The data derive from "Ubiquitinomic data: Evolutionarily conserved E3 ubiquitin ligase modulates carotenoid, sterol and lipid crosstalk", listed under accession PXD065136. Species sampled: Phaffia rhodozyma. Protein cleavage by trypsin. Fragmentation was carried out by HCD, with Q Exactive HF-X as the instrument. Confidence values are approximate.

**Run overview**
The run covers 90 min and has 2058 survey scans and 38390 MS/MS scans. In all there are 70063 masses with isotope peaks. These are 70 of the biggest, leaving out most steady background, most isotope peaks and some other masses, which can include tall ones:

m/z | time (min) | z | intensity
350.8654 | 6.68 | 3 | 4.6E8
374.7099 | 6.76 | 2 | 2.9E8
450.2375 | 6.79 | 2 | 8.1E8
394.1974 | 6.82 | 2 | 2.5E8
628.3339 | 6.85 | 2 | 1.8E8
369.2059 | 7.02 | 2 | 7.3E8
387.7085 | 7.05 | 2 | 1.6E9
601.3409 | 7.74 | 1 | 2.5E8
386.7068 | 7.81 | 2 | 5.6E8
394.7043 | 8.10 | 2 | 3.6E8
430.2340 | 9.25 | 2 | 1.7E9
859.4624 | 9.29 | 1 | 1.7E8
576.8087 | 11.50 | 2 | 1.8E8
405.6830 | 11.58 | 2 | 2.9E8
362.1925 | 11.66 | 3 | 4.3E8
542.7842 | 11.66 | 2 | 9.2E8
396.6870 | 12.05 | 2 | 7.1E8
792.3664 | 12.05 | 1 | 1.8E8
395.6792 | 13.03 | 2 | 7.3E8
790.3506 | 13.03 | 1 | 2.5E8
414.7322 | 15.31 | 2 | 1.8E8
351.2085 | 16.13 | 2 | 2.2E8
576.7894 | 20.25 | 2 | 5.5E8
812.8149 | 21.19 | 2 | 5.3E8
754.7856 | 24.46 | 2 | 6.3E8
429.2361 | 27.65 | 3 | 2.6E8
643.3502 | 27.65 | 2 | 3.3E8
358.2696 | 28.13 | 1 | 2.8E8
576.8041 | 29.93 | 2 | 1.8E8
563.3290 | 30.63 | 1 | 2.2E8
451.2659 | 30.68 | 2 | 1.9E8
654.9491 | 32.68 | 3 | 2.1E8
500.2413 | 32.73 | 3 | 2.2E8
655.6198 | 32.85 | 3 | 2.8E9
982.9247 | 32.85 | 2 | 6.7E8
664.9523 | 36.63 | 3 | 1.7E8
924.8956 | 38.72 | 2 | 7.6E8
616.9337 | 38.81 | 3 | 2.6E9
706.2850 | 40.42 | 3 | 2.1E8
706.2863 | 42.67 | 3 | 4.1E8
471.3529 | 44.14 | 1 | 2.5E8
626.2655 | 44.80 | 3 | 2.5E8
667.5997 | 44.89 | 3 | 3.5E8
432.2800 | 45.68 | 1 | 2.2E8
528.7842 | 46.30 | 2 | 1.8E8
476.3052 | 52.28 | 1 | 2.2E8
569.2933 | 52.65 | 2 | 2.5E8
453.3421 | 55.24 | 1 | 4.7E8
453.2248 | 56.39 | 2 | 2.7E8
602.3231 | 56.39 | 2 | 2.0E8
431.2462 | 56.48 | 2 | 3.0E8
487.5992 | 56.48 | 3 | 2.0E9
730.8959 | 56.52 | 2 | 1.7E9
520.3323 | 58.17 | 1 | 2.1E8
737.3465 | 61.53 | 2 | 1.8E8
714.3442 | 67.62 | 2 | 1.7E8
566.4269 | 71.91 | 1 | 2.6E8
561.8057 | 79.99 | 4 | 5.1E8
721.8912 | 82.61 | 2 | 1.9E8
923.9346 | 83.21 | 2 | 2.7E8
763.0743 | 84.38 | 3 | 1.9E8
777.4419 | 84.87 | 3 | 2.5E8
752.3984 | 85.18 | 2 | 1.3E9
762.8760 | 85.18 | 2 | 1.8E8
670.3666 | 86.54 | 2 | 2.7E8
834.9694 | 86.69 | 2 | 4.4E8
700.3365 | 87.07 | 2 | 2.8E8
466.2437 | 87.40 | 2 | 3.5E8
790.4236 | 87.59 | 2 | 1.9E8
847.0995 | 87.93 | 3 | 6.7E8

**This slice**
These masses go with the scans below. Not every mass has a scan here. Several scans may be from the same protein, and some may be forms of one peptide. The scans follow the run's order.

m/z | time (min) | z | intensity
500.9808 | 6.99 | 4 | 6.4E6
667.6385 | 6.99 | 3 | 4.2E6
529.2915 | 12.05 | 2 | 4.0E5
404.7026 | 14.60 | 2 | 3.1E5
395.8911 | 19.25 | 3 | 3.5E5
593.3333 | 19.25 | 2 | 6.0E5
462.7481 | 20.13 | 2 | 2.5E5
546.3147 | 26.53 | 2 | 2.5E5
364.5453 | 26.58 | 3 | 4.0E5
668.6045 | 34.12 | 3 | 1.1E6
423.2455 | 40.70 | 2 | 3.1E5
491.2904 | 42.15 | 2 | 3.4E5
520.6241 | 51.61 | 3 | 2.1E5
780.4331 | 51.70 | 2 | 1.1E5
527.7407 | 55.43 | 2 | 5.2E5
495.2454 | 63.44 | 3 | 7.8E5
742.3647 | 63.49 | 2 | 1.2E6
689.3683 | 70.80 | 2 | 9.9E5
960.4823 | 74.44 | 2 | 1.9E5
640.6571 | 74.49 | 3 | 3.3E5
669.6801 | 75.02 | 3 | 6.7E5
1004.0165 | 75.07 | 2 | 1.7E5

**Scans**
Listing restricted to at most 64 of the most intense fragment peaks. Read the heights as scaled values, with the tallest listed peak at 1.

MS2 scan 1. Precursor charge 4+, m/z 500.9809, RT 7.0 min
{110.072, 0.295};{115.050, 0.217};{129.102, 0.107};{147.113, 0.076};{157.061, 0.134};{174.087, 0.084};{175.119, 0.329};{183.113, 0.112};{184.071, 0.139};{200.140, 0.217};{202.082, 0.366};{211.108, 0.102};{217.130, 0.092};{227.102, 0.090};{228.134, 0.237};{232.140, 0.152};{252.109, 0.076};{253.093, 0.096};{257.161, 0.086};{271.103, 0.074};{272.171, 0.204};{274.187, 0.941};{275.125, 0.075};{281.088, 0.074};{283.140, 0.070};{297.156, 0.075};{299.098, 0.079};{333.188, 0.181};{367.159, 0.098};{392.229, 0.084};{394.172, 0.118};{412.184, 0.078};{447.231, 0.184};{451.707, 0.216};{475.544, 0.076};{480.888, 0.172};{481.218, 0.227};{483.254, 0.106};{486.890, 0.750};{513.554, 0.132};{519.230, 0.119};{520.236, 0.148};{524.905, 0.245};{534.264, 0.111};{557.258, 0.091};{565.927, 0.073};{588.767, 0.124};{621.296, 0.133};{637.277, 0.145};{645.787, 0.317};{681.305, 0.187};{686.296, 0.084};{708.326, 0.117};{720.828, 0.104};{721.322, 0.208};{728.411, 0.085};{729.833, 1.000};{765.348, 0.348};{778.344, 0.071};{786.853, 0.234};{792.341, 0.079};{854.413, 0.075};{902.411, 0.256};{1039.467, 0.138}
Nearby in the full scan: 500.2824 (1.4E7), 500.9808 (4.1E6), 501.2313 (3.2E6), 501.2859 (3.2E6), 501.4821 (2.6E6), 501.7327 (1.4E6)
Ranked matches:
1. GGSNLNPANHHHGSSSNTGR [99%]
Protein: Uncharacterized conserved protein (A0A0F7SNI3, Phaffia rhodozyma)
Peak identities:
y1+ +R	175.119
y2+ +G	232.140
y3+ +T	333.188
y4+ +N	447.231
y5+ +S	534.264
y6+ +S	621.296
y7+ +S	708.326
y8+ +G	765.348
y9+ +H	902.411
y9++	451.707
y10+ +H	1039.467
y10++	520.236
y11++ +H	588.767
y12++ +N	645.787
y13++ +A	681.305
y14++ +P	729.833
y14+++	486.890
y15++ +N	786.853
y15+++	524.905
b2+ +GG	115.050
b3+ +S	202.082
y12-NH3++	637.277
y14-H2O++	720.828
y14-NH3++	721.322
y15-NH3++	778.344
b3-H2O+	184.071
b4-NH3+	299.098
b5-NH3+	412.184
a3+	174.087
int NL-CO	200.140
int NL	228.134
int NH	252.109
int HH	275.125
int NPA	283.140
int PANHH	557.258
imm(H)	110.072

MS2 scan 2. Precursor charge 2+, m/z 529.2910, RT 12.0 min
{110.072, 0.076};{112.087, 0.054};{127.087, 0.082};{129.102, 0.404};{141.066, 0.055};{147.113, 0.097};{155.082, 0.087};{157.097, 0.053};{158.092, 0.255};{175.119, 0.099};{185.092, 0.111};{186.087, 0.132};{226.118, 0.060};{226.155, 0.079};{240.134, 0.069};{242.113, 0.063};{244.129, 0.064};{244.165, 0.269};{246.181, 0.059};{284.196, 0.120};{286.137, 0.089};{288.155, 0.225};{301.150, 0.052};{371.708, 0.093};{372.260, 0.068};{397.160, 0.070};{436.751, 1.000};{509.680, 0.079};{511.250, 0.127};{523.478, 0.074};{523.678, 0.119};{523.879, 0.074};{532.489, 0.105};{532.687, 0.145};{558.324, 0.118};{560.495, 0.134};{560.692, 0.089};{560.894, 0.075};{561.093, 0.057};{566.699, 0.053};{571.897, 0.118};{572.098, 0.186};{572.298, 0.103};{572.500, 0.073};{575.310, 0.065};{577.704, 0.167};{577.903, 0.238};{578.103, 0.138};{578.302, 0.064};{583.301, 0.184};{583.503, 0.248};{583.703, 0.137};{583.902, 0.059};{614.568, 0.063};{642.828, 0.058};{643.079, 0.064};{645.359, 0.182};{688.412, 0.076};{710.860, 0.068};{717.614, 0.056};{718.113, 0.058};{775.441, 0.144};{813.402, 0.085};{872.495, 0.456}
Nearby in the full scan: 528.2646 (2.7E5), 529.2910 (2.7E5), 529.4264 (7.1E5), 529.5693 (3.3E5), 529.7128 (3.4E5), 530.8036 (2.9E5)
Ranked matches:
1. NAPSAK[+114.0429]LSR [99%]
Protein: Uncharacterized protein (A0A0F7SG37, Phaffia rhodozyma)
Peak identities:
y1+ +R	175.119
y5+	688.412
y6+ +S	775.441
y7+ +P	872.495
y7++	436.751
b2+ +NA	186.087
a2+	158.092
imm(R-NH3)	112.087

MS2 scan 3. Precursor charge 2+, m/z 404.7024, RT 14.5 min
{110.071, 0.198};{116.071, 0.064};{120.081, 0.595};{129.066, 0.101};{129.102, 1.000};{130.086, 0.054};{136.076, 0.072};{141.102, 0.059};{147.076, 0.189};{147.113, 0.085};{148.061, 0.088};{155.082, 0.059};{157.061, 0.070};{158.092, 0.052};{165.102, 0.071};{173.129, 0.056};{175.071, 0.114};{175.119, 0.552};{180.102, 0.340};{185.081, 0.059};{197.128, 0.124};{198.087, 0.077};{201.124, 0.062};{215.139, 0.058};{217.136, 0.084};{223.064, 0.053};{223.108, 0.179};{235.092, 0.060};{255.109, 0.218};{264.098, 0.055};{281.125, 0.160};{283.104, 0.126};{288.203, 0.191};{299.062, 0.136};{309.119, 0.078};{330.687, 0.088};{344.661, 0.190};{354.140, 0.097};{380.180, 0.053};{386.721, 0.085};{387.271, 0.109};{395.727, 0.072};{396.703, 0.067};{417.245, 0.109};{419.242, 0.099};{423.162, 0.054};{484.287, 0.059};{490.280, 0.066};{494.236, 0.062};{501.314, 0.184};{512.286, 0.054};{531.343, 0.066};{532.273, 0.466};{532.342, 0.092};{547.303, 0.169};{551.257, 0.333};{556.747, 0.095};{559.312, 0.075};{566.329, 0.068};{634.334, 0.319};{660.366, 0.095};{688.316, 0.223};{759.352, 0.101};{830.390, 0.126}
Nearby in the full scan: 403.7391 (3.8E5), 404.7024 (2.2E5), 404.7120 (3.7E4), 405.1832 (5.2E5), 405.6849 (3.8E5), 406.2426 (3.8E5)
Ranked matches:
1. SSSGAMLR [99%]
Protein: Microfilament motor (A0A0F7SNJ1, Phaffia rhodozyma)
Peak identities:
y1+ +R	175.119
y2+ +L	288.203
y3+ +M	419.242
y4+ +A	490.280
y5+ +G	547.303
y6+ +S	634.334
b2+ +SS	175.071
y1-NH3+	158.092
b2-H2O+	157.061
a2+	147.076

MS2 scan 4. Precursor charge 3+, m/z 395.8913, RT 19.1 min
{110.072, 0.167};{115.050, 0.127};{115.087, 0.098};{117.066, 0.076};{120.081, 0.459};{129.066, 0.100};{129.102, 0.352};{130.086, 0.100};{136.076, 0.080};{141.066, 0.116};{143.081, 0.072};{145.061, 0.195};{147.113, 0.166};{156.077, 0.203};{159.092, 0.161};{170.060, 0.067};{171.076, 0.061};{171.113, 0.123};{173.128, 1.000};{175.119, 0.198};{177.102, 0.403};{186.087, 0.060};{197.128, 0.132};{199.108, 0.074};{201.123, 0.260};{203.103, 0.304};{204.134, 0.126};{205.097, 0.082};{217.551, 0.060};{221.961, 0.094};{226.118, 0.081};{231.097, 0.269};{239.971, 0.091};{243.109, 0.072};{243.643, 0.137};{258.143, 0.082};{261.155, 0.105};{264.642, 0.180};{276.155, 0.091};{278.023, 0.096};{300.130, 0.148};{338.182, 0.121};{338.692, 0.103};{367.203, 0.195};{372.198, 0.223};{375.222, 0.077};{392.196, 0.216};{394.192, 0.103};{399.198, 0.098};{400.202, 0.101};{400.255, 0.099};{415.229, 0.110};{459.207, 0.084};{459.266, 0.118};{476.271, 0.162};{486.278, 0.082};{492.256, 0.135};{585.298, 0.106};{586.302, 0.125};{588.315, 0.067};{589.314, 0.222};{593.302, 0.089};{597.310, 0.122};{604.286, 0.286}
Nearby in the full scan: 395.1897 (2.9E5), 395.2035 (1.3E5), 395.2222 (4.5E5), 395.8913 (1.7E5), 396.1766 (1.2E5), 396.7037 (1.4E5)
Ranked matches:
1. TRNPQITVEK [90%]
Protein: CUE1, KIS4 (A0A0F7SKU4, Phaffia rhodozyma)
Peak identities:
y1+ +K	147.113
y2+ +E	276.155
y3+ +V	375.222
y4+ +T	476.271
b3+ +TRN	372.198
b5+ +PQ	597.310
y1-H2O+	129.102
y1-NH3+	130.086
y2-H2O+	258.143

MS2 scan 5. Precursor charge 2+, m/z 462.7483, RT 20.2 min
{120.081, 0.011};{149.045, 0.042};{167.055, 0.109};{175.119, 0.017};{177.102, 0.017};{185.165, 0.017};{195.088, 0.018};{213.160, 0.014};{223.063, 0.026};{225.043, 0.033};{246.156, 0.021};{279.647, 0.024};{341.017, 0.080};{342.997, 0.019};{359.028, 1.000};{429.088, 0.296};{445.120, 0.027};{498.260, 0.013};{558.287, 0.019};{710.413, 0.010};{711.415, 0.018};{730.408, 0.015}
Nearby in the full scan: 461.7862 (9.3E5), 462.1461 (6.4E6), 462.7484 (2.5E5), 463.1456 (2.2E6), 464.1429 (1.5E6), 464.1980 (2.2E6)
Ranked matches:
1. GHELLAER [90%]
Protein: Microfilament motor (A0A0F7SNJ1, Phaffia rhodozyma)
Peak identities:
y1+ +R	175.119
y6+	730.408
b2+ +GH	195.088

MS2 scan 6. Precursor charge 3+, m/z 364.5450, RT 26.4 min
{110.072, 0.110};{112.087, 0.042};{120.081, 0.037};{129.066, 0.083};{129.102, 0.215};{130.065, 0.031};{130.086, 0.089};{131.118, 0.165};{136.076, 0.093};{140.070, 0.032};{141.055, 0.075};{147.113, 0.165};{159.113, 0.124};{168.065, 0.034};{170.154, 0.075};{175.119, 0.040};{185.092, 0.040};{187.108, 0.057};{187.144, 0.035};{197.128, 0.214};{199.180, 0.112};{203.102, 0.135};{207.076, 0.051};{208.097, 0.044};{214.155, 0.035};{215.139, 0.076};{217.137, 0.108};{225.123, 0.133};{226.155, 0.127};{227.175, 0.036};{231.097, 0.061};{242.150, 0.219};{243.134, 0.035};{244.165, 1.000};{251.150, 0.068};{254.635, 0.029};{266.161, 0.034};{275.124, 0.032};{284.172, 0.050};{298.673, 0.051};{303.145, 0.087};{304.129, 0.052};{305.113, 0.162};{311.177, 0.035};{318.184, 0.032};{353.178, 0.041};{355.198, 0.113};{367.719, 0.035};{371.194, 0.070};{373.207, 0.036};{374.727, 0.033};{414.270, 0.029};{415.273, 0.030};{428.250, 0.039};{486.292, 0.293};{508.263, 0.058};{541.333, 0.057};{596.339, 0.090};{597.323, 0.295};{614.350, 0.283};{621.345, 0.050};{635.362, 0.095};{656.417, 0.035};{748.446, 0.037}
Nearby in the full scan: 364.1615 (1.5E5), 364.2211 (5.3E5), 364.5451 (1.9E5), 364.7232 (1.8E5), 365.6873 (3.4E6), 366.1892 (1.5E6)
Ranked matches:
1. TELITHLHK [90%]
Protein: Microfilament motor (A0A0F7SNJ1, Phaffia rhodozyma)
Peak identities:
y1+ +K	147.113
y2+ +H	284.172
y5+ +THL	635.362
y5++	318.184
y6+ +I	748.446
y6++	374.727
b2+ +TE	231.097
y1-H2O+	129.102
y1-NH3+	130.086
y2-H2O+	266.161
a2+	203.102
imm(H)	110.072

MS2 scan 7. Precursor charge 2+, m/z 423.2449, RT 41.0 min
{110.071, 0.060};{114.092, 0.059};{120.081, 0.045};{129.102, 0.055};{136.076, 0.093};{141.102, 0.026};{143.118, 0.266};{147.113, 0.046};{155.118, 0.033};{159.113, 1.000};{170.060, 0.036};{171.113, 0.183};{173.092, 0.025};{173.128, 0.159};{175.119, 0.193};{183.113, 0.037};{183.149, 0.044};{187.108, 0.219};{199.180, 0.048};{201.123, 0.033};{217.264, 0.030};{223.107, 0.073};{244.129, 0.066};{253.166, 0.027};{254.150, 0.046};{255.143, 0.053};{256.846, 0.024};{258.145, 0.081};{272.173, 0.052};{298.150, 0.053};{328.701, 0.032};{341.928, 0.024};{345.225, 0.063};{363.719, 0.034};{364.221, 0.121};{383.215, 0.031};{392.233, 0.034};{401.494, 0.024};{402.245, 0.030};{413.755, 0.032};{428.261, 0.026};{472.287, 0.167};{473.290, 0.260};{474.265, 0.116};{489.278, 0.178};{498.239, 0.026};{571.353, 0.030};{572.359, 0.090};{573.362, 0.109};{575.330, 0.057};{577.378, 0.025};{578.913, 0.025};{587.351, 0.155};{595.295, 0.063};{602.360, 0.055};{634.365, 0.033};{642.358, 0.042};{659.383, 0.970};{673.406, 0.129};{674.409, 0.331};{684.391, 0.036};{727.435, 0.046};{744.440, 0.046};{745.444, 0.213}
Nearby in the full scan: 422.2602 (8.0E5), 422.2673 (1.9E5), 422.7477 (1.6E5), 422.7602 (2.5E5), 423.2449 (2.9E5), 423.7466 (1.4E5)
Ranked matches:
1. SVGLSNLR [98%]
Protein: Microfilament motor (A0A0F7SNJ1, Phaffia rhodozyma)
Peak identities:
y1+ +R	175.119
y3+ +NL	402.245
y4+ +S	489.278
y5+ +L	602.360
y6+ +G	659.383
b2+ +SV	187.108
b3+ +G	244.129
y6-NH3+	642.358
a2+	159.113
int GL-CO	143.118
int GL	171.113
int LS-CO	173.128
int LS-H2O	183.113
int LS	201.123
int GLS	258.145

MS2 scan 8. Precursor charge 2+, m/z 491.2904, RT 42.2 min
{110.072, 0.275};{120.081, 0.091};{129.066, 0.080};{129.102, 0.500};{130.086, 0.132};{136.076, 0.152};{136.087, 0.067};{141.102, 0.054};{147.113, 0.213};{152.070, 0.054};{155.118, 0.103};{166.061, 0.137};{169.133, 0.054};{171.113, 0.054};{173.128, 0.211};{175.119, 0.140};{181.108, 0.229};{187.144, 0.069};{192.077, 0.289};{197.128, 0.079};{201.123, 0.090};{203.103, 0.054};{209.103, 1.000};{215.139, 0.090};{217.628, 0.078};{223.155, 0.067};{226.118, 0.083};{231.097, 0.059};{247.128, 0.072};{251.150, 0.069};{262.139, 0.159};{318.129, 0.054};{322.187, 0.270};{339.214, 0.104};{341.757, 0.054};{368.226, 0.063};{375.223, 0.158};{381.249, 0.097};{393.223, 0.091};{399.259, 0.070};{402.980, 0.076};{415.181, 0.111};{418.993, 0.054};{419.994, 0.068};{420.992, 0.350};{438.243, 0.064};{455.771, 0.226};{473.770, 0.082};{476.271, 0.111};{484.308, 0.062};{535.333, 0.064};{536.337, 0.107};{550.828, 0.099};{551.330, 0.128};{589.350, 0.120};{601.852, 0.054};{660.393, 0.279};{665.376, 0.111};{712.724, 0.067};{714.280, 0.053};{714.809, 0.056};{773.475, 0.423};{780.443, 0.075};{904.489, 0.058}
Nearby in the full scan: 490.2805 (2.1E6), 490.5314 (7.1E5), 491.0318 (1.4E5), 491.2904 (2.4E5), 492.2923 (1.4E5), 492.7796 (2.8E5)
Ranked matches:
1. AHLALTLDK [99%]
Protein: 4-nitrophenylphosphatase (A0A0F7SQB8, Phaffia rhodozyma)
Peak identities:
y1+ +K	147.113
y2+ +D	262.139
y3+ +L	375.223
y4+ +T	476.271
y5+ +L	589.350
y6+ +A	660.393
y7+ +L	773.475
y8++ +H	455.771
b2+ +AH	209.103
b3+ +L	322.187
b4+ +A	393.223
y1-H2O+	129.102
y1-NH3+	130.086
a2+	181.108
int LT-CO	187.144
int LT-H2O	197.128
int LT	215.139
int HL-CO	223.155
int HL	251.150
int LALT	399.259
imm(H)	110.072

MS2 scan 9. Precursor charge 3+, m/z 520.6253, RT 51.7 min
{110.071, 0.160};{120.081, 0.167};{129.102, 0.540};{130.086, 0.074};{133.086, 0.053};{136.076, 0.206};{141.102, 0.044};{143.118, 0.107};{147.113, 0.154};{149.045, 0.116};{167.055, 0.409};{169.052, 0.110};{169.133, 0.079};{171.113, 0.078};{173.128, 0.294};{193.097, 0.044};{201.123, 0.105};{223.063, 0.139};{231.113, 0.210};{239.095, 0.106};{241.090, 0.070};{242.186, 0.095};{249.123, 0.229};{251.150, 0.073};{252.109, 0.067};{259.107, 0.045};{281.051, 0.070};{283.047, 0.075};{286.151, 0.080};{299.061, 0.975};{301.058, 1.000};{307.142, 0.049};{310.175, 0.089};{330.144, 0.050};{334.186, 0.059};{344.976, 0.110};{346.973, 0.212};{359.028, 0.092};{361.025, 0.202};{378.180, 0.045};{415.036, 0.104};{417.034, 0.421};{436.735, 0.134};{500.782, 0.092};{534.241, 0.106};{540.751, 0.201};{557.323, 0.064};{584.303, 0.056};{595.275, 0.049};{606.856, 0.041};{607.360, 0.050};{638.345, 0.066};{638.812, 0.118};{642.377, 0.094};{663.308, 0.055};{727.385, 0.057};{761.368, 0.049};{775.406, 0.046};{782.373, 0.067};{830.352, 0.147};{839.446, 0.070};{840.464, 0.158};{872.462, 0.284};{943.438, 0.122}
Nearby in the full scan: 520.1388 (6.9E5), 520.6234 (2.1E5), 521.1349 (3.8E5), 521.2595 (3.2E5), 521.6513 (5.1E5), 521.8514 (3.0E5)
Ranked matches:
1. EFAVLKPHNTIYK [99%]
Protein: Prefoldin subunit 6, KE2 family (A0A0F7SR19, Phaffia rhodozyma)
Peak identities:
y1+ +K	147.113
y2+ +Y	310.175
y5+ +NTI	638.345
y6+ +H	775.406
y7+ +P	872.462
y7++	436.735
y8++ +K	500.782
y9++ +L	557.323
y10++ +V	606.856
y11++ +A	642.377
y1-H2O+	129.102
y1-NH3+	130.086
b2-H2O+	259.107
b3-H2O+	330.144
a2+	249.123
imm(H)	110.071
imm(F)	120.081
imm(Y)	136.076
y10++ 13C	607.360

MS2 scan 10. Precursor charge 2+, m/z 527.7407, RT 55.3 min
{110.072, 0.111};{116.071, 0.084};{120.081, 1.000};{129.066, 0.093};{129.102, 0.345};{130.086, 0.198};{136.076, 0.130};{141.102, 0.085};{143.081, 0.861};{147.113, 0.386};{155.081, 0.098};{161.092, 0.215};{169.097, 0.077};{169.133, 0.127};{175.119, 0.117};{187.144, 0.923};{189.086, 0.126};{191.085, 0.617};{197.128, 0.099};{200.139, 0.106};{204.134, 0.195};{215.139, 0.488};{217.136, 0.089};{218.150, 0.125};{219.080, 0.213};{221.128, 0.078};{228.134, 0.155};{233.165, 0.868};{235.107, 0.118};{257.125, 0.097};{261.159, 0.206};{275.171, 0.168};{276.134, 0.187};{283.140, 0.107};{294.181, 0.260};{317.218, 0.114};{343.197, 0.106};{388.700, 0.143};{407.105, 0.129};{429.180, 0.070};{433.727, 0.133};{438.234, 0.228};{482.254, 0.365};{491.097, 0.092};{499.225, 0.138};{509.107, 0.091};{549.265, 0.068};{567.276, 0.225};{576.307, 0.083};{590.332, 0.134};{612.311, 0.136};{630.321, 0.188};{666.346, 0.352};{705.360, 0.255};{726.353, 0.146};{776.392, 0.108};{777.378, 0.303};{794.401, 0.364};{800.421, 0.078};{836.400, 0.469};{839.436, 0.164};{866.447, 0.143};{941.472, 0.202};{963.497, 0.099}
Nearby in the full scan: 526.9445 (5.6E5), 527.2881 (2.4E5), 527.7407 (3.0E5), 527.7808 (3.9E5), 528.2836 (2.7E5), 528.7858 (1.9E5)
Ranked matches:
1. SMMDC[+57.0215]IVAK [99%]
Protein: 4-nitrophenylphosphatase (A0A0F7SQB8, Phaffia rhodozyma)
Peak identities:
y1+ +K	147.113
y2+ +A	218.150
y3+ +V	317.218
y5+ +C[+57.0215]I	590.332
y6+ +D	705.360
y7+ +M	836.400
b2+ +SM	219.080
y1-H2O+	129.102
y1-NH3+	130.086
y2-H2O+	200.139
a2+	191.085
Likely also present: IFQVEYAGK [z=2] - y2+ 204.134, b2+ 261.159, y3+ 275.171, y4+ 438.234, y5+ 567.276, y6+ 666.346, y7+ 794.401, y8+ 941.472

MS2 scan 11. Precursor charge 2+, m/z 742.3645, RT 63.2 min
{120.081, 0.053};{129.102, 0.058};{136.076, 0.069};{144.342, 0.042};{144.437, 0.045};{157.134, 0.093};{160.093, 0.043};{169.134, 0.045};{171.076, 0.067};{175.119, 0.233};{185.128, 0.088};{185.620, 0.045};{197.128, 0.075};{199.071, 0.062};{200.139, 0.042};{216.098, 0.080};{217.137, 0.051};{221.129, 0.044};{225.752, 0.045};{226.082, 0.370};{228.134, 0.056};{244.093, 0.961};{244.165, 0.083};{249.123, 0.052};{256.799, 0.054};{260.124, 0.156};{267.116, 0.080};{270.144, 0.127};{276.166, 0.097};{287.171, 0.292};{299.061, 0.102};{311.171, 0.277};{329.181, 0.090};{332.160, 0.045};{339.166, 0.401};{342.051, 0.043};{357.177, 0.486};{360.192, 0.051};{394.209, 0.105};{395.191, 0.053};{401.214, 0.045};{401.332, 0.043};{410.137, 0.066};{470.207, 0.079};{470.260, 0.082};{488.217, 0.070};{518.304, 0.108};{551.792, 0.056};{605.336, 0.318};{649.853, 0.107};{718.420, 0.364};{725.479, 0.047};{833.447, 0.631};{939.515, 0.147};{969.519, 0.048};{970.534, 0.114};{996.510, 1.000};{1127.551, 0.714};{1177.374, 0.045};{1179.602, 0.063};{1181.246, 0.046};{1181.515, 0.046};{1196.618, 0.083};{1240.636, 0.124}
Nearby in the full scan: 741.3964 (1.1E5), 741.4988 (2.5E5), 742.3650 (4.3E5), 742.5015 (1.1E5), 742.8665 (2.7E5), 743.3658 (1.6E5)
Ranked matches:
1. ENIMYDLSK[+114.0429]TR [99%]
Protein: CUE1, KIS4 (A0A0F7SKU4, Phaffia rhodozyma)
Peak identities:
y1+ +R	175.119
y2+ +T	276.166
y3+ +K[+114.0429]	518.304
y4+ +S	605.336
y5+ +L	718.420
y6+ +D	833.447
y7+ +Y	996.510
y8+ +M	1127.551
y9+ +I	1240.636
b2+ +EN	244.093
b3+ +I	357.177
b4+ +M	488.217
b2-H2O+	226.082
b3-H2O+	339.166
b4-H2O+	470.207
a2+	216.098
a3+	329.181
int NI-CO	200.139
int NI	228.134
int MYD	410.137
imm(Y)	136.076

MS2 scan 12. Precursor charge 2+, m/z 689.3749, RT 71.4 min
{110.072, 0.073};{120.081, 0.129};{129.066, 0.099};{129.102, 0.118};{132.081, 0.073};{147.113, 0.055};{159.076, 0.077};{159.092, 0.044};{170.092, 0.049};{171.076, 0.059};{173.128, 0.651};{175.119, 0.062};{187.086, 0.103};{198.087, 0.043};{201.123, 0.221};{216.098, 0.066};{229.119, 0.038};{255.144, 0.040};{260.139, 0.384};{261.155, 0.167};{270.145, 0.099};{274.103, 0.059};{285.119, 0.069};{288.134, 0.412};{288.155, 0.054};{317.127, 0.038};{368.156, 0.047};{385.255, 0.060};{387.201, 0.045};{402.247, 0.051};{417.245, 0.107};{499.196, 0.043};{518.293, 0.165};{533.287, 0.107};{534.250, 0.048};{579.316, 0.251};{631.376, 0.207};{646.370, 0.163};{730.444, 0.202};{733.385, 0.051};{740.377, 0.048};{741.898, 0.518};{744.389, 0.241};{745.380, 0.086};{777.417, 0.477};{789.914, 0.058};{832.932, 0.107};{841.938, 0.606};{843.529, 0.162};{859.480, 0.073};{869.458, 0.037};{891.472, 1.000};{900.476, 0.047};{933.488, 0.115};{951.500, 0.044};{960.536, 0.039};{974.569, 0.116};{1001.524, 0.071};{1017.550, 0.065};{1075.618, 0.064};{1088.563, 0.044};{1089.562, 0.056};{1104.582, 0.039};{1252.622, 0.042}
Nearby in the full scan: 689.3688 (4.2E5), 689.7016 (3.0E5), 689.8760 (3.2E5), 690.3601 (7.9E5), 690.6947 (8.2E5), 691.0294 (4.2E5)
Ranked matches:
1. GGTSTMLVLTGVNK [99%]
Protein: 4-nitrophenylphosphatase (A0A0F7SQB8, Phaffia rhodozyma)
Peak identities:
y1+ +K	147.113
y2+ +N	261.155
y4+ +GV	417.245
y5+ +T	518.293
y6+ +L	631.376
y7+ +V	730.444
y8+ +L	843.529
y9+ +M	974.569
y10+ +T	1075.618
b3+ +GGT	216.098
y1-H2O+	129.102
b3-H2O+	198.087
b4-H2O+	285.119
Likely also present: TGDSGTNVLMNLR [z=2] - b2+ 159.076, y1+ 175.119, b3+ 274.103, y3+ 402.247, y4+ 533.287, y5+ 646.370, y7+ 859.480, y9+ 1017.550, y10+ 1104.582

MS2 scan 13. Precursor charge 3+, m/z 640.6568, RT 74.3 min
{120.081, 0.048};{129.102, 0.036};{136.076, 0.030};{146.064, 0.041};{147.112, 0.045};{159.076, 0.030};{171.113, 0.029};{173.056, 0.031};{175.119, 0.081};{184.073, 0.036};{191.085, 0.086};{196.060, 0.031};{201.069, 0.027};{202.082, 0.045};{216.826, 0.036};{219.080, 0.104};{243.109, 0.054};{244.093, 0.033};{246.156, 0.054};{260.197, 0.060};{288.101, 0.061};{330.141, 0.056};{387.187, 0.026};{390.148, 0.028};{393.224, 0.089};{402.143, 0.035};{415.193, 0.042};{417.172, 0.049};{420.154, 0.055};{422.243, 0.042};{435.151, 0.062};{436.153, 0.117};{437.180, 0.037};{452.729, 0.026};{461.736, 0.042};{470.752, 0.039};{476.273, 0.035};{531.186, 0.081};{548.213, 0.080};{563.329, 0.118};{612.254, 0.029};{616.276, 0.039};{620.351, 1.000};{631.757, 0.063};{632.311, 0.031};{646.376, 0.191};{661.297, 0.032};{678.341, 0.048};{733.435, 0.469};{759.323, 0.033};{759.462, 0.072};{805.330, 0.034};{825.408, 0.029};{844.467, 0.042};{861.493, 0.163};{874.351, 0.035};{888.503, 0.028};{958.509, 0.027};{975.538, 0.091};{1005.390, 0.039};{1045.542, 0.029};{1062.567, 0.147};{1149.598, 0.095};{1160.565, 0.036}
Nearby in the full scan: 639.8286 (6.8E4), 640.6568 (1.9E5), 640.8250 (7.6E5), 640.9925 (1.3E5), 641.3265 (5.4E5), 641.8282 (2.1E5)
Ranked matches:
1. DGK[+114.0429]STSDLNELGLTDIK [90%]
Protein: Uncharacterized protein (A0A0F7SVK4, Phaffia rhodozyma)
Peak identities:
y1+ +K	147.112
y2+ +I	260.197
y4+ +TD	476.273
y6+ +GL	646.376
y7+ +L	759.462
y8+ +E	888.503
b2+ +DG	173.056
b3+ +K[+114.0429]	415.193
b7+	805.330
y1-H2O+	129.102

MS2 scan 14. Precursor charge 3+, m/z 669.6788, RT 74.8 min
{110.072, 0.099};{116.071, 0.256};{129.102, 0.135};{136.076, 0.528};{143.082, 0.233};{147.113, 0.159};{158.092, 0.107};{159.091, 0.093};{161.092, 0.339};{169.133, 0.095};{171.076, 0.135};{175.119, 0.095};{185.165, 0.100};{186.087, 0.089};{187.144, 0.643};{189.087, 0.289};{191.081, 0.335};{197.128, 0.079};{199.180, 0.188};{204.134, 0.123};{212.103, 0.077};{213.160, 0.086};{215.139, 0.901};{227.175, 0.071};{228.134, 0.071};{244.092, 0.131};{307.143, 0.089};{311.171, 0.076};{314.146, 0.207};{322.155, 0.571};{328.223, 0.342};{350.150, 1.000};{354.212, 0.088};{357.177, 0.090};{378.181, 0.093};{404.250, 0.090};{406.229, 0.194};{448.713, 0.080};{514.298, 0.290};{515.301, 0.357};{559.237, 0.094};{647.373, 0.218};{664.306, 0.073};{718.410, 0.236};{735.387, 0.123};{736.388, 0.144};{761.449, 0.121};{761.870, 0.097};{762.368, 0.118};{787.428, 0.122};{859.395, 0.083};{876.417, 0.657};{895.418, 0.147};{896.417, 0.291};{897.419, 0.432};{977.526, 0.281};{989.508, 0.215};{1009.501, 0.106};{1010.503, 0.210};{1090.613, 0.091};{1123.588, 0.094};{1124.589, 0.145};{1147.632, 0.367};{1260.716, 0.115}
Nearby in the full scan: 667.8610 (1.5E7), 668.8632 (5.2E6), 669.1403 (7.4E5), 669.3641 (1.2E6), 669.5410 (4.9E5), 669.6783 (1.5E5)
Ranked matches:
1. STSDLNELGLTDIK[+114.0429]SATK [90%]
Protein: Uncharacterized protein (A0A0F7SVK4, Phaffia rhodozyma)
Peak identities:
y1+ +K	147.113
y4+ +SAT	406.229
y6+ +IK[+114.0429]	761.449
y8+ +TD	977.526
y9+ +L	1090.613
y10+ +G	1147.632
y11+ +L	1260.716
b2+ +ST	189.087
y1-H2O+	129.102
y2-NH3++	116.071
b2-H2O+	171.076
a2+	161.092

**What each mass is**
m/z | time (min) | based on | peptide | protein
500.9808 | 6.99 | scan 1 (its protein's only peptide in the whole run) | GGSNLNPANHHHGSSSNTGR | Uncharacterized conserved protein (A0A0F7SNI3) (rests on one peptide)
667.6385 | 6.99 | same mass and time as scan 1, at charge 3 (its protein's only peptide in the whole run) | GGSNLNPANHHHGSSSNTGR | Uncharacterized conserved protein (A0A0F7SNI3) (rests on one peptide)
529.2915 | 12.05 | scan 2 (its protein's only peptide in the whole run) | NAPSAK[+114.0429]LSR | Uncharacterized protein (A0A0F7SG37) (rests on one peptide)
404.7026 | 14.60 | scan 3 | SSSGAMLR | Microfilament motor (A0A0F7SNJ1)
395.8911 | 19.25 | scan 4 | TRNPQITVEK | CUE1, KIS4 (A0A0F7SKU4)
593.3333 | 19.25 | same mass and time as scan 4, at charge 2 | TRNPQITVEK | CUE1, KIS4 (A0A0F7SKU4)
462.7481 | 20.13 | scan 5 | GHELLAER | Microfilament motor (A0A0F7SNJ1)
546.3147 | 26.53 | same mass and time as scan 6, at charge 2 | TELITHLHK | Microfilament motor (A0A0F7SNJ1)
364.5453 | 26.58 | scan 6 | TELITHLHK | Microfilament motor (A0A0F7SNJ1)
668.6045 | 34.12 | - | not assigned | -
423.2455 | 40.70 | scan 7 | SVGLSNLR | Microfilament motor (A0A0F7SNJ1)
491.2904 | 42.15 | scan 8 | AHLALTLDK | 4-nitrophenylphosphatase (A0A0F7SQB8)
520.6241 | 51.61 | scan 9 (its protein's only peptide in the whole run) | EFAVLKPHNTIYK | Prefoldin subunit 6, KE2 family (A0A0F7SR19) (rests on one peptide)
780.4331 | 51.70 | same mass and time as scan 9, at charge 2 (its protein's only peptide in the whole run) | EFAVLKPHNTIYK | Prefoldin subunit 6, KE2 family (A0A0F7SR19) (rests on one peptide)
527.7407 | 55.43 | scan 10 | SMMDC[+57.0215]IVAK | 4-nitrophenylphosphatase (A0A0F7SQB8)
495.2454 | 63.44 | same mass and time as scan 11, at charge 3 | ENIMYDLSK[+114.0429]TR | CUE1, KIS4 (A0A0F7SKU4)
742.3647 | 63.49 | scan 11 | ENIMYDLSK[+114.0429]TR | CUE1, KIS4 (A0A0F7SKU4)
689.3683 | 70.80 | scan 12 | GGTSTMLVLTGVNK | 4-nitrophenylphosphatase (A0A0F7SQB8)
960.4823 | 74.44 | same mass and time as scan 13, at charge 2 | DGK[+114.0429]STSDLNELGLTDIK | Uncharacterized protein (A0A0F7SVK4)
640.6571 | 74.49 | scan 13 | DGK[+114.0429]STSDLNELGLTDIK | Uncharacterized protein (A0A0F7SVK4)
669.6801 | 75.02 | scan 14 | STSDLNELGLTDIK[+114.0429]SATK | Uncharacterized protein (A0A0F7SVK4)
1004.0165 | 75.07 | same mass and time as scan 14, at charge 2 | STSDLNELGLTDIK[+114.0429]SATK | Uncharacterized protein (A0A0F7SVK4)

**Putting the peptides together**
- Scans 3, 5, 6 and 7: 4 peptides of Microfilament motor (A0A0F7SNJ1, Phaffia rhodozyma). These scans cover residues 775-782, 807-814, 883-890 and 914-922 of its 1303 residues.
- Scans 4 and 11: 2 peptides of CUE1, KIS4 (A0A0F7SKU4, Phaffia rhodozyma). These scans cover residues 64-82 of its 202 residues.
- Scans 8, 10 and 12: 3 peptides of 4-nitrophenylphosphatase (A0A0F7SQB8, Phaffia rhodozyma). These scans cover residues 170-178, 225-233 and 258-271 of its 298 residues.
- Scans 13 and 14: 2 peptides of Uncharacterized protein (A0A0F7SVK4, Phaffia rhodozyma). These scans cover residues 445-465 of its 468 residues.